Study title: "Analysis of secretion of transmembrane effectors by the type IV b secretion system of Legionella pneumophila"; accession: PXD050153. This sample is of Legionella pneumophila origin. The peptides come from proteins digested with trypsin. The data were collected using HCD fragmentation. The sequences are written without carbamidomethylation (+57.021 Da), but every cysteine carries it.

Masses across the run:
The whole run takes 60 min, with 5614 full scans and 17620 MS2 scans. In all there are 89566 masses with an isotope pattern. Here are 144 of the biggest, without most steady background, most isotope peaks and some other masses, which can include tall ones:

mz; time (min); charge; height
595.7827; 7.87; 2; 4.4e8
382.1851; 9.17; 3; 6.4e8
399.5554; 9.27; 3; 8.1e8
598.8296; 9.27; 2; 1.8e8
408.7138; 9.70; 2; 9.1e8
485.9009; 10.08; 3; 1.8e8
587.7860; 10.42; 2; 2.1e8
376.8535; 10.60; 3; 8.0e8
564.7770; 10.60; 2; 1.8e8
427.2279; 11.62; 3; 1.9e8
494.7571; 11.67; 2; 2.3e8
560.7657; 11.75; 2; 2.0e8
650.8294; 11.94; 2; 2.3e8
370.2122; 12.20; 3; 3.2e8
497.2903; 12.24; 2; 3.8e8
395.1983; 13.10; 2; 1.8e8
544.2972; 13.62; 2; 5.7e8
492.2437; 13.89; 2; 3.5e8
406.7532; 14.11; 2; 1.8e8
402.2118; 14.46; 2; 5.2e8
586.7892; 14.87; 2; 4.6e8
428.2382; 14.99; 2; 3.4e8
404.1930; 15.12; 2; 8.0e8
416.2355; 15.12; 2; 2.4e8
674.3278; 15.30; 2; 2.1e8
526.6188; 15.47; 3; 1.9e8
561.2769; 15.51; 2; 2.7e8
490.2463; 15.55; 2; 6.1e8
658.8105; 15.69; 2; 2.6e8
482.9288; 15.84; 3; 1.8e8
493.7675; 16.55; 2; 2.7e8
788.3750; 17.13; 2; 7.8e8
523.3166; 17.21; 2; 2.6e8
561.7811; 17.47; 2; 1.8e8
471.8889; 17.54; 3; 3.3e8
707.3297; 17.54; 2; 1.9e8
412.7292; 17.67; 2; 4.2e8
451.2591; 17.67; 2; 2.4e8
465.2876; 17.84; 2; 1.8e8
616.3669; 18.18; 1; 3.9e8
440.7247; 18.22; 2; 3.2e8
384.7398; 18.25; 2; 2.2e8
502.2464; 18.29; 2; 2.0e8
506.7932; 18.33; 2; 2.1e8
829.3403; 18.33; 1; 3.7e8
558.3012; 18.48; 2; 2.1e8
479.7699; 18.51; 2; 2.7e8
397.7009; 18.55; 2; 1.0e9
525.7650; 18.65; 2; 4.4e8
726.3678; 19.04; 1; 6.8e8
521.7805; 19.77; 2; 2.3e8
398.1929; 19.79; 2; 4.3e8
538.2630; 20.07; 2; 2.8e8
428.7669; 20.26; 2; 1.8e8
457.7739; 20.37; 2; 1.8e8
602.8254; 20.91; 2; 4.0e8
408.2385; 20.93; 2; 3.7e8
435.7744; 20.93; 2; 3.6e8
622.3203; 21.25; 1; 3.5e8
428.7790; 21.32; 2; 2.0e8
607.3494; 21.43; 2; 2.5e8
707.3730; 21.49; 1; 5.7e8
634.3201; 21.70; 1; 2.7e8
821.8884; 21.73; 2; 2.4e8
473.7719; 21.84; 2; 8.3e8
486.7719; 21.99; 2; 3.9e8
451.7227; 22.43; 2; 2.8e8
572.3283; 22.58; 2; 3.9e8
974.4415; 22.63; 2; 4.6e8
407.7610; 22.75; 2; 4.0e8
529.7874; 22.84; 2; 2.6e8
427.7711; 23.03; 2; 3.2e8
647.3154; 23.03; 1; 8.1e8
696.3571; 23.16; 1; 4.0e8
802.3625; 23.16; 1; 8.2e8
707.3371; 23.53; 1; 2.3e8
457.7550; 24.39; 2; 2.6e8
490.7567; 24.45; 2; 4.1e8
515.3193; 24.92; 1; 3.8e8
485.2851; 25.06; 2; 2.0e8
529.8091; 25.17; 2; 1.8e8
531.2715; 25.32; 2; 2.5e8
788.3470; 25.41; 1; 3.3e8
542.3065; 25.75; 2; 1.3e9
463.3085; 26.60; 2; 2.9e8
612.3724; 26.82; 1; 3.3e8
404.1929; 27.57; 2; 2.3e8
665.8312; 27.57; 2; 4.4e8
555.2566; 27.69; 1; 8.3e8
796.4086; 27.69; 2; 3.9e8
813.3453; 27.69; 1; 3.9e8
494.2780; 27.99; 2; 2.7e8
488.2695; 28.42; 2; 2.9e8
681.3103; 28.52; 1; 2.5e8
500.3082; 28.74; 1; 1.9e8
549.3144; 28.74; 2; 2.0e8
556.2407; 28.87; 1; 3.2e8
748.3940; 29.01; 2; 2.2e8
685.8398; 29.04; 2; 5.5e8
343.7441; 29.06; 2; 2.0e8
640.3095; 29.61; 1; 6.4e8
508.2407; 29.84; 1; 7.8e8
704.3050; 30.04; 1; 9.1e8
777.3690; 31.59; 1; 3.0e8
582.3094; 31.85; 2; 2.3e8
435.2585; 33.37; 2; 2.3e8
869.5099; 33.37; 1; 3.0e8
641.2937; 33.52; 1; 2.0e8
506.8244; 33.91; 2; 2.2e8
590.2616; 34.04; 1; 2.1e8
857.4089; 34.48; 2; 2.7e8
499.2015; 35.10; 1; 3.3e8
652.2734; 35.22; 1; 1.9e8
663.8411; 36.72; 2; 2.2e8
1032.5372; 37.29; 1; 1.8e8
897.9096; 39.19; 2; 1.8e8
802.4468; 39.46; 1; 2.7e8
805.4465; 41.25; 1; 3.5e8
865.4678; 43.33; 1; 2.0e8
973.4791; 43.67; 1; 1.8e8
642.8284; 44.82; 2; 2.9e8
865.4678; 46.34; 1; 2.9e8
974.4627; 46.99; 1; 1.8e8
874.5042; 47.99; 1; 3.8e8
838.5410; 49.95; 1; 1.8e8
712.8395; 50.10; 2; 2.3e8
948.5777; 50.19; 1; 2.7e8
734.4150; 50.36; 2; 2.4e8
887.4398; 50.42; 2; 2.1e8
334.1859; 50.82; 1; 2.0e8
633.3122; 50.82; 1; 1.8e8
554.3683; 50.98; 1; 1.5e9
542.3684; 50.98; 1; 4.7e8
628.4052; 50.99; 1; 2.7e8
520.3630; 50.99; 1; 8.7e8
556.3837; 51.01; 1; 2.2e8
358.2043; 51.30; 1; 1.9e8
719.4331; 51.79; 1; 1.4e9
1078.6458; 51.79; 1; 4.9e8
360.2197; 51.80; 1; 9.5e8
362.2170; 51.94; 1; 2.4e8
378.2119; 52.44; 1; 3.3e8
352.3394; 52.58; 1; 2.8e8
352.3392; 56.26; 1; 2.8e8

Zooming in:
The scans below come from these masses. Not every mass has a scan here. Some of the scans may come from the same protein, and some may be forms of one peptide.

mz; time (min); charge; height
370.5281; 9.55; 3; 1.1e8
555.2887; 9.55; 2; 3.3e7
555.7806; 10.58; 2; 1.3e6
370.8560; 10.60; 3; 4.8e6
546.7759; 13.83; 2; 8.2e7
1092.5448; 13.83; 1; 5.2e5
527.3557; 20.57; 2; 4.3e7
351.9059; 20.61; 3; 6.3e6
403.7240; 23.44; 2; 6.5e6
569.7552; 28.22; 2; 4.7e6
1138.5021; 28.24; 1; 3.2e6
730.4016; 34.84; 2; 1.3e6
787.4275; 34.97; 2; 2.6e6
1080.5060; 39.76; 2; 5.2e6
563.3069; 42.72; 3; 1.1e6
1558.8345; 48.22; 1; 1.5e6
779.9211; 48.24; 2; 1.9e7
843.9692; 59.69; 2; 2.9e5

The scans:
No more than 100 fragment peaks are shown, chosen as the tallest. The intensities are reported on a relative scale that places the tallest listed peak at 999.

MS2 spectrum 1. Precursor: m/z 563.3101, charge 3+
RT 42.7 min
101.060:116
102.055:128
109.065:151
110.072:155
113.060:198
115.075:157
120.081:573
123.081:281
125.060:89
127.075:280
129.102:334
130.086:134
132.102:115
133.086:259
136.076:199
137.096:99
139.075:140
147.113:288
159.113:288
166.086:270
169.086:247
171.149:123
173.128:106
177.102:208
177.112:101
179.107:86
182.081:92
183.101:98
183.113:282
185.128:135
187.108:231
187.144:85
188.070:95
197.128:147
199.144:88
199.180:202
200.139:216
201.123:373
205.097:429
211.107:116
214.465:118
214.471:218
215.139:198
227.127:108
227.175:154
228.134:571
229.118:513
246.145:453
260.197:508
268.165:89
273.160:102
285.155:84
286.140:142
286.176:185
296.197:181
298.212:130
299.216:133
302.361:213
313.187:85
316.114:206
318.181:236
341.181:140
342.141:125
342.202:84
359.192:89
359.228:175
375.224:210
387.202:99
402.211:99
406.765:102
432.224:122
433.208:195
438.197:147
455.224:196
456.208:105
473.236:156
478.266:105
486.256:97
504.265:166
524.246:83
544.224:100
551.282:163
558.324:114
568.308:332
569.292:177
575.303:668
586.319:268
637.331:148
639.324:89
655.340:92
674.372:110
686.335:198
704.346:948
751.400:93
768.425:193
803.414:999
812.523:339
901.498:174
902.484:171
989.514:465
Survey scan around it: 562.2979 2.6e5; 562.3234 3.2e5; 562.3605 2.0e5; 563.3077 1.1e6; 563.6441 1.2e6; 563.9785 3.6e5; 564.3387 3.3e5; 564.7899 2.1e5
Peptide call: LNSGTIISVVQ(deam)AEDLK (prob. 99%)
Protein: Uncharacterized protein (C3928_07205, A0A0C9MJM3)
Explained peaks:
102.06: imm E
129.10: y1-H2O
130.09: y1-NH3
147.11: y1
200.14: a2
211.11: b2-NH3
228.13: b2
260.20: y2
268.17: int SVV-H2O
286.18: int SVV
316.11: int AED
359.19: int SGTI
375.22: y3
402.21: y7++
455.22: b5-H2O
456.21: b5-NH3
473.24: b5
486.26: y4-H2O
504.27: y4
558.32: a6
568.31: b6-H2O
569.29: b6-NH3
575.30: y5
586.32: b6
686.34: y6-H2O
704.35: y6
768.43: b8-H2O
803.41: y7
902.48: y8
989.51: y9

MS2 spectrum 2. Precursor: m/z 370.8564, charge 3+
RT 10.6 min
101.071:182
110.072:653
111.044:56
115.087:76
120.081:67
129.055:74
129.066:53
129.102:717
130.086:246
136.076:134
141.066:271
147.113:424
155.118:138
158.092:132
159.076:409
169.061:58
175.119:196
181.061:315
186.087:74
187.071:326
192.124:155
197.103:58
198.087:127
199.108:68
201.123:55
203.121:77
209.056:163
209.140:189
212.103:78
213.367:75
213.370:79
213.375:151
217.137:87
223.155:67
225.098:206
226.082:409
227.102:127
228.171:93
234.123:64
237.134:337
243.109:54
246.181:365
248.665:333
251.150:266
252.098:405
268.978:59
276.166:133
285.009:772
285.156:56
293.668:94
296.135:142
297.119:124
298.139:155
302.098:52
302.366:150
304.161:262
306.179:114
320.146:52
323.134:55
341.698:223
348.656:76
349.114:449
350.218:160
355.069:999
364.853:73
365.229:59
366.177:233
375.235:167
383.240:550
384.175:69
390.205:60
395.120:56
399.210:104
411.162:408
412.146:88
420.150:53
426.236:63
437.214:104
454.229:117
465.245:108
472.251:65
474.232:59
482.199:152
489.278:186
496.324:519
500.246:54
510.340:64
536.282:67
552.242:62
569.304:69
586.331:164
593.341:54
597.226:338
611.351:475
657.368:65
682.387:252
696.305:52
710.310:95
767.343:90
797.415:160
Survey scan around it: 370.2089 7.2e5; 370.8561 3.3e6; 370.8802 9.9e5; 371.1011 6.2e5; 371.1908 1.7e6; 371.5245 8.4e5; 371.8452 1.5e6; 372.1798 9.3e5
Peptide call: QNADAN(deam)LHVK (prob. 99%)
Protein: Uncharacterized protein (C3928_07205, A0A0C9MJM3)
Explained peaks:
101.07: a1
110.07: imm H
129.10: y1-H2O
130.09: y1-NH3
147.11: y1
192.12: y3++
225.10: b2-H2O
226.08: b2-NH3
228.17: y2-H2O
243.11: b2
246.18: y2
248.67: y4++
296.14: b3-H2O
297.12: b3-NH3
302.10: int DAN(deam)
306.18: y5++
341.70: y6++
350.22: int LHV
364.85: prec-H2O+++
365.23: y3-H2O
366.18: int N(deam)LH
383.24: y3
390.21: y7-H2O++
399.21: y7++
411.16: b4-H2O
412.15: b4-NH3
437.21: int AN(deam)LH
465.25: int N(deam)LHV
482.20: b5-H2O
496.32: y4
597.23: b6-H2O
611.35: y5
682.39: y6
710.31: b7-H2O
797.42: y7

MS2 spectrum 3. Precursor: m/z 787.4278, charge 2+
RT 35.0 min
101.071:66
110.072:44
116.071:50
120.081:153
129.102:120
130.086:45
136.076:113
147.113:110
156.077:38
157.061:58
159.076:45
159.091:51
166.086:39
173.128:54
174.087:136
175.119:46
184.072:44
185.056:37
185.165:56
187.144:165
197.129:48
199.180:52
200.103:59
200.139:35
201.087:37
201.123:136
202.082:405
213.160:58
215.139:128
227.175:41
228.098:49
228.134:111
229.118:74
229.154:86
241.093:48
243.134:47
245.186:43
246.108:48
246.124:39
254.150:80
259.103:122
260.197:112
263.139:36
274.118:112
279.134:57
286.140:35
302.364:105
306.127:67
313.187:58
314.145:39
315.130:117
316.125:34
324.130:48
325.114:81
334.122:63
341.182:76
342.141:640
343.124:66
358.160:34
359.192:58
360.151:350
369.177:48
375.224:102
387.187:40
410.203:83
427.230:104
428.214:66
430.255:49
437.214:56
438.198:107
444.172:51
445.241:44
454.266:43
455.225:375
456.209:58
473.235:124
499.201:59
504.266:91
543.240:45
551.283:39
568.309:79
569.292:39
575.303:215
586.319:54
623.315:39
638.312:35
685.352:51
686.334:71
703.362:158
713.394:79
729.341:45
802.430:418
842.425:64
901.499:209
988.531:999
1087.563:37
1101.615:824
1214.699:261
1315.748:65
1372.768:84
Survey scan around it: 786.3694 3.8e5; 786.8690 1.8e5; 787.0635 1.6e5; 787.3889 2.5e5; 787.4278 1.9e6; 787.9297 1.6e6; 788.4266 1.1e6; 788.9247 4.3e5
Against scan 1, this peptide measures about 114.07 Da lighter. Recurring here: that scan's y1, y2, y3, y4 and y5.
Peptide call: NSGTIISVVQAEDLK (prob. 99%)
Protein: Uncharacterized protein (C3928_07205, A0A0C9MJM3)
Explained peaks:
101.07: imm Q
129.10: y1-H2O
130.09: y1-NH3
147.11: y1
159.08: int GT
173.13: int IS-CO
174.09: a2
184.07: b2-H2O
185.06: b2-NH3
187.14: int TI-CO
197.13: int TI-H2O
199.18: int II-CO
200.10: int QA
200.14: int VQ-CO
201.09: int AE
201.12: int IS
202.08: b2
215.14: int TI
227.18: int II
228.10: int SGT-H2O
228.13: int VQ
229.12: int DL
241.09: b3-H2O
246.11: int SGT
259.10: b3
260.20: y2
342.14: b4-H2O
343.12: b4-NH3
358.16: int EDL
359.19: int SGTI
360.15: b4
375.22: y3
428.21: int VQAE
444.17: int QAED
445.24: a5
455.23: b5-H2O
456.21: b5-NH3
473.24: b5
504.27: y4
568.31: b6-H2O
569.29: b6-NH3
575.30: y5
586.32: b6
685.35: y6-H2O
686.33: y6-NH3
703.36: y6
802.43: y7
901.50: y8
988.53: y9
1101.62: y10
1214.70: y11
1315.75: y12
1372.77: y13

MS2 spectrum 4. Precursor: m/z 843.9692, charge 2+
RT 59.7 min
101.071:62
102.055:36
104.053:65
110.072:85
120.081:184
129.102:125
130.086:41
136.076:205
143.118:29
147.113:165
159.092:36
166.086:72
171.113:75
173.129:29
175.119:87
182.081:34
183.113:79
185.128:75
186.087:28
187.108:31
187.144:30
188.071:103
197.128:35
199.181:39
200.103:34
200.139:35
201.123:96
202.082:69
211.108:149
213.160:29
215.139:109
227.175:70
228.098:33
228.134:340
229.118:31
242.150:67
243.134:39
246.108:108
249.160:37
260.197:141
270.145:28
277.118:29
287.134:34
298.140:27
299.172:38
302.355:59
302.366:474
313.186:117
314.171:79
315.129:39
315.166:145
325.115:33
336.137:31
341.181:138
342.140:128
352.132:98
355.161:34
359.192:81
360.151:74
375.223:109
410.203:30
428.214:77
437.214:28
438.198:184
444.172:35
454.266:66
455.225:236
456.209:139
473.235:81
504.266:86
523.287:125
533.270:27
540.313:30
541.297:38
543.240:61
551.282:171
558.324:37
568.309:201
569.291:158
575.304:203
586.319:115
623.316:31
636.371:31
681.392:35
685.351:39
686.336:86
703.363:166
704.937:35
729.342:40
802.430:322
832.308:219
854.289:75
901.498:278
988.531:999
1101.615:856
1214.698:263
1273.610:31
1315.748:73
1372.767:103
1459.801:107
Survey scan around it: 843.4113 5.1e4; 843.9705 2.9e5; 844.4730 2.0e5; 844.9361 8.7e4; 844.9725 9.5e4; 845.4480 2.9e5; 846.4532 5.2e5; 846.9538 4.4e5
Against scan 1, the neutral mass is about 0.98 Da lighter. Recurring here: that scan's b2, b5, b6, y1, y2, y3, y4 and y5. Moved by the same mass: that scan's y6 to 703.36, y7 to 802.43, y8 to 901.50, y9 to 988.53.
Peptide call: LNSGTIISVVQAEDLK (prob. 99%)
Protein: Uncharacterized protein (C3928_07205, A0A0C9MJM3)
Explained peaks:
101.07: imm Q
102.06: imm E
129.10: y1-H2O
130.09: y1-NH3
147.11: y1
173.13: int IS-CO
183.11: int IS-H2O
187.11: int SV
187.14: int TI-CO
197.13: int TI-H2O
199.18: int II-CO
200.10: int QA
200.14: a2
201.12: int IS
202.08: int NS
211.11: b2-NH3
215.14: int TI
227.18: int II
228.10: int SGT-H2O
228.13: b2
229.12: int DL
246.11: int SGT
260.20: y2
298.14: b3-NH3
299.17: int VQA
315.17: b3
355.16: b4-NH3
359.19: int SGTI
360.15: int NSGT
375.22: y3
428.21: int VQAE
444.17: int QAED
455.23: b5-H2O
456.21: b5-NH3
473.24: b5
504.27: y4
558.32: a6
568.31: b6-H2O
569.29: b6-NH3
575.30: y5
586.32: b6
681.39: b7-H2O
685.35: y6-H2O
686.34: y6-NH3
703.36: y6
802.43: y7
901.50: y8
988.53: y9
1101.62: y10
1214.70: y11
1315.75: y12
1372.77: y13
1459.80: y14

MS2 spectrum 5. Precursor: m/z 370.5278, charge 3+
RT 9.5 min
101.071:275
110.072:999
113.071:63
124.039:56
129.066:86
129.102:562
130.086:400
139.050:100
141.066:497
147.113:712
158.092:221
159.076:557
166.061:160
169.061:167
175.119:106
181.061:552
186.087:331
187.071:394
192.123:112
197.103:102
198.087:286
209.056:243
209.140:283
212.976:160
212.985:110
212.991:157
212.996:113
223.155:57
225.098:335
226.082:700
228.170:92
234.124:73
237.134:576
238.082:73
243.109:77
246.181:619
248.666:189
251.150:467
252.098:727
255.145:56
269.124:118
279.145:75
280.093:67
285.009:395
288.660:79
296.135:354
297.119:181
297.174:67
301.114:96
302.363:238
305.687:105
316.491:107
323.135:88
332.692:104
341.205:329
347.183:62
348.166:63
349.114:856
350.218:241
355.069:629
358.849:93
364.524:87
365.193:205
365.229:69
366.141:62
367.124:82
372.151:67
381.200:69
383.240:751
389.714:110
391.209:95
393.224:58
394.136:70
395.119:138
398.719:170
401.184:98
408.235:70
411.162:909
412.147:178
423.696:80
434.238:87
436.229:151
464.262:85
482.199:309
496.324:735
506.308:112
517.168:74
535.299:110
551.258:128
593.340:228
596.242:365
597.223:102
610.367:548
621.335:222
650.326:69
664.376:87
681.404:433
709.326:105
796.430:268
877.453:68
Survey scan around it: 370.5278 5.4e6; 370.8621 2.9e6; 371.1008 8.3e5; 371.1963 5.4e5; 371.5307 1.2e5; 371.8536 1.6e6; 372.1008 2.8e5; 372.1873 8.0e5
Against scan 2, this peptide measures about 0.99 Da lighter. Recurring here: scan 2's b2, y1, y2, y3, y3++, y4 and y4++. Moved by the same mass, divided by the ion's charge: that scan's y5 to 610.37, y5++ to 305.69, y6 to 681.40, y6++ to 341.21, y7 to 796.43.
Peptide call: QNADANLHVK (prob. 99%)
Protein: Uncharacterized protein (C3928_07205, A0A0C9MJM3)
Explained peaks:
101.07: a1
110.07: imm H
129.10: y1-H2O
130.09: y1-NH3
147.11: y1
158.09: int NA-CO
159.08: int AD-CO
186.09: int NA
187.07: int AD
192.12: y3++
209.14: int HV-CO
223.16: int LH-CO
225.10: b2-H2O
226.08: b2-NH3
228.17: y2-H2O
237.13: int HV
243.11: b2
246.18: y2
248.67: y4++
251.15: int LH
296.14: b3-H2O
297.12: b3-NH3
297.17: y5-NH3++
301.11: int NAD
305.69: y5++
332.69: y6-NH3++
341.21: y6++
350.22: int LHV
364.52: prec-H2O+++
365.19: int NLH
365.23: y3-H2O
372.15: int NADA
383.24: y3
389.71: y7-H2O++
398.72: y7++
411.16: b4-H2O
412.15: b4-NH3
423.70: b8-H2O++
434.24: y8++
436.23: int ANLH
464.26: int NLHV
482.20: b5-H2O
496.32: y4
593.34: y5-NH3
596.24: b6-H2O
597.22: b6-NH3
610.37: y5
664.38: y6-NH3
681.40: y6
709.33: b7-H2O
796.43: y7

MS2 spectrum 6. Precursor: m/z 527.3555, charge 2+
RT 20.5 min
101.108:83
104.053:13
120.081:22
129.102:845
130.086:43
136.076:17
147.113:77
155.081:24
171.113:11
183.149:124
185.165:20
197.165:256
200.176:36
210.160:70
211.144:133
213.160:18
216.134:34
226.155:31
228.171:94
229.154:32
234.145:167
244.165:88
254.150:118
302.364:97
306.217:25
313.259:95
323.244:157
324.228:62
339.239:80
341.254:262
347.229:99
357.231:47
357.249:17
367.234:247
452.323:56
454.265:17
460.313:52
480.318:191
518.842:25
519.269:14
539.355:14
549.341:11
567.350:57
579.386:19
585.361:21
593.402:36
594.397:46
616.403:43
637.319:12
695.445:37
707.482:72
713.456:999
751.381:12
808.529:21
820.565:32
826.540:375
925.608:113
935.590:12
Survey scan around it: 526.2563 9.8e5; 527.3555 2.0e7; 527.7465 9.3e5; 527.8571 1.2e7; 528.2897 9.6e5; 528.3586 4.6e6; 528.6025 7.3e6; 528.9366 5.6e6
Peptide call: KVIPGVIISK (prob. 99%)
Protein: Uncharacterized protein (C3928_07205, A0A0C9MJM3)
Explained peaks:
101.11: a1
129.10: y1-H2O
130.09: y1-NH3
147.11: y1
155.08: int PG
185.17: int VI-CO
200.18: a2
210.16: b2-H2O
211.14: b2-NH3
213.16: int VI
216.13: y2-H2O
228.17: b2
234.15: y2
254.15: int PGV
313.26: a3
323.24: b3-H2O
324.23: b3-NH3
341.25: b3
347.23: y3
357.23: y7++
367.23: int VIPG
460.31: y4
480.32: int PGVII
518.84: prec-NH3++
567.35: int PGVIIS
594.40: b6
616.40: y6
695.45: y7-H2O
707.48: b7
713.46: y7
808.53: y8-H2O
820.57: b8
826.54: y8
925.61: y9

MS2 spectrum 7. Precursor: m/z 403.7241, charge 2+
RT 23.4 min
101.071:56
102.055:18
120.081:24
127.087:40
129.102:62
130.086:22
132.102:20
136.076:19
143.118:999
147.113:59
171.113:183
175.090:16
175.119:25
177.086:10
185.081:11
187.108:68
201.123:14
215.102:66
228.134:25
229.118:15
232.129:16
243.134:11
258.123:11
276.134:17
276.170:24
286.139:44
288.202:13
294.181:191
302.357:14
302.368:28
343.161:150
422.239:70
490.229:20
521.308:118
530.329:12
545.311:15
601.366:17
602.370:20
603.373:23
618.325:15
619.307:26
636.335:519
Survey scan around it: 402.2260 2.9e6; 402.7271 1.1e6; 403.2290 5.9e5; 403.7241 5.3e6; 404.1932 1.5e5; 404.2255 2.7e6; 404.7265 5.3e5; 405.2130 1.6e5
Peptide call: GLDVQFK (prob. 98%)
Protein: Cytochrome c-type biogenesis protein CcmE (ccmE, Q8RPN9)
Explained peaks:
101.07: imm Q
120.08: imm F
129.10: y1-H2O
130.09: y1-NH3
143.12: a2
147.11: y1
171.11: b2
187.11: int DV-CO
201.12: int LD-CO
215.10: int DV
228.13: int VQ
229.12: int LD
276.13: int QF
276.17: y2-H2O
286.14: b3
294.18: y2
343.16: int DVQ
422.24: y3
490.23: int DVQF
521.31: y4
618.33: y5-H2O
619.31: y5-NH3
636.34: y5

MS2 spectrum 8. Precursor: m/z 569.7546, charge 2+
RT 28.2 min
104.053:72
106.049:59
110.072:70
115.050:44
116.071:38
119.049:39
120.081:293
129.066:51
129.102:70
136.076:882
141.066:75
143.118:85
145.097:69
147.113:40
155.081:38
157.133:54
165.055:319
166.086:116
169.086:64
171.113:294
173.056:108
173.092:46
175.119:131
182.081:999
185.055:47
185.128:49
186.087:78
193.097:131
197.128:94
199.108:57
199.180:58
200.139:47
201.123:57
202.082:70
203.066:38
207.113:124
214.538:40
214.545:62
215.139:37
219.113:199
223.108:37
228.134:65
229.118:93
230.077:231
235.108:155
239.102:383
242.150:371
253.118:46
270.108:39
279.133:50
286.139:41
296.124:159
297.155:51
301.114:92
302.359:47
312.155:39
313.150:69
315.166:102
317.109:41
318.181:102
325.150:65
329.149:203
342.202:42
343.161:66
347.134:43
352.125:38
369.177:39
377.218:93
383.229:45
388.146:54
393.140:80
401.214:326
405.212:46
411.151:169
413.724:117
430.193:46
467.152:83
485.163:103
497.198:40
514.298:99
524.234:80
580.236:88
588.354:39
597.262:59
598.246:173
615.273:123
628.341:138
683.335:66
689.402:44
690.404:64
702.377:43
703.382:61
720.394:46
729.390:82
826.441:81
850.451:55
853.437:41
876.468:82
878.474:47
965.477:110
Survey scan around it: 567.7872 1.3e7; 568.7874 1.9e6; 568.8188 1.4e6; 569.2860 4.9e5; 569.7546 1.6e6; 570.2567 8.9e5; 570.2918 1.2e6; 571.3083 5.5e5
Peptide call: GGADSNLIDGGY (prob. 99%)
Protein: Uncharacterized protein (C3928_07205, A0A0C9MJM3)
Explained peaks:
115.05: b2
136.08: imm Y
182.08: y1
186.09: b3
230.08: int DGG
239.10: y2
286.14: int IDG
296.12: y3
297.16: int SNL-H2O
301.11: b4
315.17: int SNL
317.11: int DSN
342.20: int LID
343.16: int IDGG
388.15: b5
393.14: y4-H2O
411.15: y4
430.19: int DSNL
485.16: b6-NH3
524.23: y5
597.26: b7-H2O
598.25: b7-NH3
615.27: b7

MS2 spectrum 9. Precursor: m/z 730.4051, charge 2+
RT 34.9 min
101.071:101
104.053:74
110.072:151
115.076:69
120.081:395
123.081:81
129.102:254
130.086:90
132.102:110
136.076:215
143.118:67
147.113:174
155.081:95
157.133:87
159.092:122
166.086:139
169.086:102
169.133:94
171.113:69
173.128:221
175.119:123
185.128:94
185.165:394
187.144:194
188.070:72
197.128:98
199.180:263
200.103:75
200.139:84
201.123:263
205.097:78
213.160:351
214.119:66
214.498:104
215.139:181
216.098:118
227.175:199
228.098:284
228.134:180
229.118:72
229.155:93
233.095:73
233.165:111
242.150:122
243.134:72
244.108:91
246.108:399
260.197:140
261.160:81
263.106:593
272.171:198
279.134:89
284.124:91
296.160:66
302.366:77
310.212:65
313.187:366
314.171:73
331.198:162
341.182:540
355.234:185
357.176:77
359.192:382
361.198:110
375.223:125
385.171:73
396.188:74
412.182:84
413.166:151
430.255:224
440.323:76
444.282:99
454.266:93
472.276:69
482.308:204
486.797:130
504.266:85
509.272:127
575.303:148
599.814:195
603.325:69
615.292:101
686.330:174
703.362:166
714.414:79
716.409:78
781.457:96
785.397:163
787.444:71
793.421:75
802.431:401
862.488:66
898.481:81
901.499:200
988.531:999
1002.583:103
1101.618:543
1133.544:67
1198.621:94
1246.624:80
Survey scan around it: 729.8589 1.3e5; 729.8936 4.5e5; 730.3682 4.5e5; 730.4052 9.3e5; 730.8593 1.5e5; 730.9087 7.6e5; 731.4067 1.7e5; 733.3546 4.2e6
Against scan 3, the neutral mass is about 114.05 Da lighter. Recurring here: scan 3's y3, y4, y5, y6, y7, y8, y9 and y10. Shifted by that mass: scan 3's b4 to 246.11 (b3 here), b5 to 359.19 (b4 here), b6 to 472.28 (b5 here).
Peptide call: SGTIISVVQAEDLK (prob. 99%)
Protein: Uncharacterized protein (C3928_07205, A0A0C9MJM3)
Explained peaks:
101.07: imm Q
129.10: y1-H2O
130.09: y1-NH3
147.11: y1
228.10: b3-H2O
246.11: b3
260.20: y2
331.20: a4
341.18: b4-H2O
359.19: b4
375.22: y3
444.28: a5
454.27: b5-H2O
472.28: b5
504.27: y4
575.30: y5
686.33: y6-NH3
703.36: y6
785.40: y7-NH3
802.43: y7
901.50: y8
988.53: y9
1101.62: y10

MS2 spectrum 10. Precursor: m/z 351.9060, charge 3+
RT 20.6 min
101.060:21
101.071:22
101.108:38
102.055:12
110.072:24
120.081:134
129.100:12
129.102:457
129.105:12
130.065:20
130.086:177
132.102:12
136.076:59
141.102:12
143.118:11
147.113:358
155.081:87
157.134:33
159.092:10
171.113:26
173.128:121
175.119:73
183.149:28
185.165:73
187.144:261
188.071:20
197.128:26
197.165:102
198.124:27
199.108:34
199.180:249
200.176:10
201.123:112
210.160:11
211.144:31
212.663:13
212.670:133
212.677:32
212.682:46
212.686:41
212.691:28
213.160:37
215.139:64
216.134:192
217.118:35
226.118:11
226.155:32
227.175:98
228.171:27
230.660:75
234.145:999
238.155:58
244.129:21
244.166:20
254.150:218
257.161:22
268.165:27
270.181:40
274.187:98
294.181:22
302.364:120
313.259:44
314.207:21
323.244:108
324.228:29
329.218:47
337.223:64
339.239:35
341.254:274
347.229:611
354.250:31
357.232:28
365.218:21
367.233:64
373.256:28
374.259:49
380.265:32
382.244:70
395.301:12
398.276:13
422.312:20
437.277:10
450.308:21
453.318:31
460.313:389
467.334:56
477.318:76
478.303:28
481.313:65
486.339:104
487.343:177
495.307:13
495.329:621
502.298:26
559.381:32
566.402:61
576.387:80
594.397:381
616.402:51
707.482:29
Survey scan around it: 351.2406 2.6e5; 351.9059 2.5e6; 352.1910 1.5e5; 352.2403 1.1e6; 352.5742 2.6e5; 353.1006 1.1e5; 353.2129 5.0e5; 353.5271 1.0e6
Same neutral mass as scan 6, at another charge and at about the same time. Recurring here: that scan's b6, b7, y1, y2, y3, y4, y6 and y7++.
Peptide call: KVIPGVIISK (prob. 99%)
Protein: Uncharacterized protein (C3928_07205, A0A0C9MJM3)
Explained peaks:
101.11: a1
129.10: y1-H2O
130.09: y1-NH3
147.11: y1
155.08: int PG
173.13: int IS-CO
185.17: int VI-CO
199.18: int II-CO
200.18: a2
201.12: int IS
210.16: b2-H2O
211.14: b2-NH3
213.16: int VI
216.13: y2-H2O
217.12: y2-NH3
227.18: int II
228.17: b2
230.66: y4++
234.15: y2
254.15: int PGV
268.17: int IPG
270.18: int GVI
313.26: a3
314.21: int IIS
323.24: b3-H2O
324.23: b3-NH3
329.22: y3-H2O
341.25: b3
347.23: y3
357.23: y7++
367.23: int VIPG
460.31: y4
467.33: a5
477.32: b5-H2O
478.30: b5-NH3
495.33: b5
559.38: y5
566.40: a6
576.39: b6-H2O
594.40: b6
616.40: y6
707.48: b7

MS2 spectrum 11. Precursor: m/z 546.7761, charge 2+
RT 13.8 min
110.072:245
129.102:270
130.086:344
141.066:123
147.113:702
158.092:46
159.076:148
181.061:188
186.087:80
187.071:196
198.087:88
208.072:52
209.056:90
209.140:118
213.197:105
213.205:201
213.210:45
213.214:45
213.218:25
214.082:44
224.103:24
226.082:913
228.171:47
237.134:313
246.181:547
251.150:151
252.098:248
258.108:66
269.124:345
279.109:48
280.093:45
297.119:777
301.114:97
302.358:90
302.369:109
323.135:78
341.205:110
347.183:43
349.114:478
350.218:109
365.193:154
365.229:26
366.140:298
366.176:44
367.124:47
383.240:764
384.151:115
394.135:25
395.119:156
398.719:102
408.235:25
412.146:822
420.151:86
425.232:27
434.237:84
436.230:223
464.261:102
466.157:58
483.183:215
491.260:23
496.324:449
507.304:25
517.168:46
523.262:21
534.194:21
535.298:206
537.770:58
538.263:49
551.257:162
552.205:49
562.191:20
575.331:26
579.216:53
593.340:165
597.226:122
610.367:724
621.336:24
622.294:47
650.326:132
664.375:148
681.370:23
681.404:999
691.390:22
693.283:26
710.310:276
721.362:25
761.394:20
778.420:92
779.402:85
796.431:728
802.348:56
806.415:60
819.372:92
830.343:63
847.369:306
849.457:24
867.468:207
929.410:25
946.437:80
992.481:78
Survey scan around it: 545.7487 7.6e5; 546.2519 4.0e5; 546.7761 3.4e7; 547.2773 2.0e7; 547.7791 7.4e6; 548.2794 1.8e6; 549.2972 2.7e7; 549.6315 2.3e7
Against scan 5, this peptide measures about 17.02 Da lighter. Recurring here: that scan's y3, y4, y5, y6, y6++, y7, y7++ and y8++. Shifted by that mass: scan 5's b2 to 226.08.
Peptide call: (pyro)-QNADANLHVK (prob. 99%)
Protein: Uncharacterized protein (C3928_07205, A0A0C9MJM3)
Explained peaks:
110.07: imm H
129.10: y1-H2O
130.09: y1-NH3
147.11: y1
158.09: int NA-CO
159.08: int AD-CO
186.09: int NA
187.07: int AD
198.09: a2
208.07: b2-H2O
209.06: b2-NH3
209.14: int HV-CO
226.08: b2
228.17: y2-H2O
237.13: int HV
246.18: y2
251.15: int LH
258.11: int ADA
269.12: a3
279.11: b3-H2O
280.09: b3-NH3
297.12: b3
301.11: int NAD
341.21: y6++
350.22: int LHV
365.19: int NLH
365.23: y3-H2O
383.24: y3
384.15: a4
394.14: b4-H2O
395.12: b4-NH3
398.72: y7++
412.15: b4
425.23: y8-H2O++
434.24: y8++
436.23: int ANLH
464.26: int NLHV
466.16: b5-NH3
483.18: b5
491.26: y9++
496.32: y4
537.77: prec-H2O++
538.26: prec-NH3++
579.22: b6-H2O
593.34: y5-NH3
597.23: b6
610.37: y5
664.38: y6-NH3
681.40: y6
693.28: b7-NH3
710.31: b7
778.42: y7-H2O
779.40: y7-NH3
796.43: y7
819.37: a8
830.34: b8-NH3
847.37: b8
849.46: y8-H2O
867.47: y8
929.41: b9-NH3
946.44: b9

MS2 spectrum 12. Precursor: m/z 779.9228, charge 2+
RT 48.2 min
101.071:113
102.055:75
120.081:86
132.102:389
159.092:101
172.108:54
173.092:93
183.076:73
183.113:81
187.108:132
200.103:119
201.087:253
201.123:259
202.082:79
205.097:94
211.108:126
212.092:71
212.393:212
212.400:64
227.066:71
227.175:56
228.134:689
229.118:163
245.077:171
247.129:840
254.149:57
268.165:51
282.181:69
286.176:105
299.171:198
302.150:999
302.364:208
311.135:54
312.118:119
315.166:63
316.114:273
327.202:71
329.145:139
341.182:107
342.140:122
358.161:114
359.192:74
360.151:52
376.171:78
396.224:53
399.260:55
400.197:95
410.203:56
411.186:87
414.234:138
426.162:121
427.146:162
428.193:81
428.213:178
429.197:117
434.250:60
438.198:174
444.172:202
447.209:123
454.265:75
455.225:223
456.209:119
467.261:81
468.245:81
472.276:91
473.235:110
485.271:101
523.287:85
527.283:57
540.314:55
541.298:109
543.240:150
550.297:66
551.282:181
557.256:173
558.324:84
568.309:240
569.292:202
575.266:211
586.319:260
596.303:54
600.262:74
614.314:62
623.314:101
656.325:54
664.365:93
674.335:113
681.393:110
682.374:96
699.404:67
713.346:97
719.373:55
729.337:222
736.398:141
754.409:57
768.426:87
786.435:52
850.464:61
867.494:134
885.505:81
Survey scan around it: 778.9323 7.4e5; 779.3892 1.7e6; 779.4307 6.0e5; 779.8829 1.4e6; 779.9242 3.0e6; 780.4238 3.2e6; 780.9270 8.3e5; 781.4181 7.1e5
Compared with scan 4, the neutral mass is about 128.09 Da lighter. Shared peaks include scan 4's b2, b3, b5 and b6. Moved by the same mass: scan 4's y2 to 132.10 (y1 here), y3 to 247.13 (y2 here), y4 to 376.17 (y3 here), y5 to 447.21 (y4 here), y6 to 575.27 (y5 here).
Peptide call: LNSGTIISVVQAEDL (prob. 99%)
Protein: Uncharacterized protein (C3928_07205, A0A0C9MJM3)
Explained peaks:
101.07: imm Q
102.06: imm E
132.10: y1
211.11: b2-NH3
228.13: b2
229.12: y2-H2O
247.13: y2
268.17: int SVV-H2O
286.18: int SVV
299.17: int VQA
311.14: int QAE-H2O
315.17: b3
316.11: int AED
327.20: int VVQ
329.15: int QAE
358.16: y3-H2O
359.19: int SGTI
360.15: int NSGT
376.17: y3
399.26: int ISVV
414.23: int SVVQ
428.21: int VQAE
429.20: y4-H2O
444.17: int QAED
447.21: y4
455.23: b5-H2O
456.21: b5-NH3
473.24: b5
557.26: y5-H2O
558.32: a6
568.31: b6-H2O
569.29: b6-NH3
575.27: y5
586.32: b6
656.33: y6-H2O
674.34: y6
681.39: b7-H2O
682.37: b7-NH3
699.40: b7
768.43: b8-H2O
786.44: b8
867.49: b9-H2O
885.51: b9

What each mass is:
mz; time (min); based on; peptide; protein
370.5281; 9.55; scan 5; QNADANLHVK; Uncharacterized protein (A0A0C9MJM3)
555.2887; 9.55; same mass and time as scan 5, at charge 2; QNADANLHVK; Uncharacterized protein (A0A0C9MJM3)
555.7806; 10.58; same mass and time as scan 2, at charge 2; QNADAN(deam)LHVK; Uncharacterized protein (A0A0C9MJM3)
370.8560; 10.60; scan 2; QNADAN(deam)LHVK; Uncharacterized protein (A0A0C9MJM3)
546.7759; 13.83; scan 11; (pyro)-QNADANLHVK; Uncharacterized protein (A0A0C9MJM3)
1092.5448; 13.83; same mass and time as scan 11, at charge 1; (pyro)-QNADANLHVK; Uncharacterized protein (A0A0C9MJM3)
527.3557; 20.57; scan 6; KVIPGVIISK; Uncharacterized protein (A0A0C9MJM3)
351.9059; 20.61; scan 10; KVIPGVIISK; Uncharacterized protein (A0A0C9MJM3)
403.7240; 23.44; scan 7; GLDVQFK; ccmE
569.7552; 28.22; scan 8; GGADSNLIDGGY; Uncharacterized protein (A0A0C9MJM3)
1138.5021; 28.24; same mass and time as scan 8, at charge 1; GGADSNLIDGGY; Uncharacterized protein (A0A0C9MJM3)
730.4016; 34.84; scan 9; SGTIISVVQAEDLK; Uncharacterized protein (A0A0C9MJM3)
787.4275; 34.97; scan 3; NSGTIISVVQAEDLK; Uncharacterized protein (A0A0C9MJM3)
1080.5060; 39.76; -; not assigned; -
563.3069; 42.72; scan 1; LNSGTIISVVQ(deam)AEDLK; Uncharacterized protein (A0A0C9MJM3)
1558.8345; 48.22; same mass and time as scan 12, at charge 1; LNSGTIISVVQAEDL; Uncharacterized protein (A0A0C9MJM3)
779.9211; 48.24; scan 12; LNSGTIISVVQAEDL; Uncharacterized protein (A0A0C9MJM3)
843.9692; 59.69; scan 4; LNSGTIISVVQAEDLK; Uncharacterized protein (A0A0C9MJM3)

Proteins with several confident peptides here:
- Scans 1, 2, 3, 4, 5, 6, 8, 9, 10, 11 and 12: 7 peptides of Uncharacterized protein (C3928_07205, A0A0C9MJM3). These scans cover residues 41-50, 58-79 and 91-106 of its 132 residues.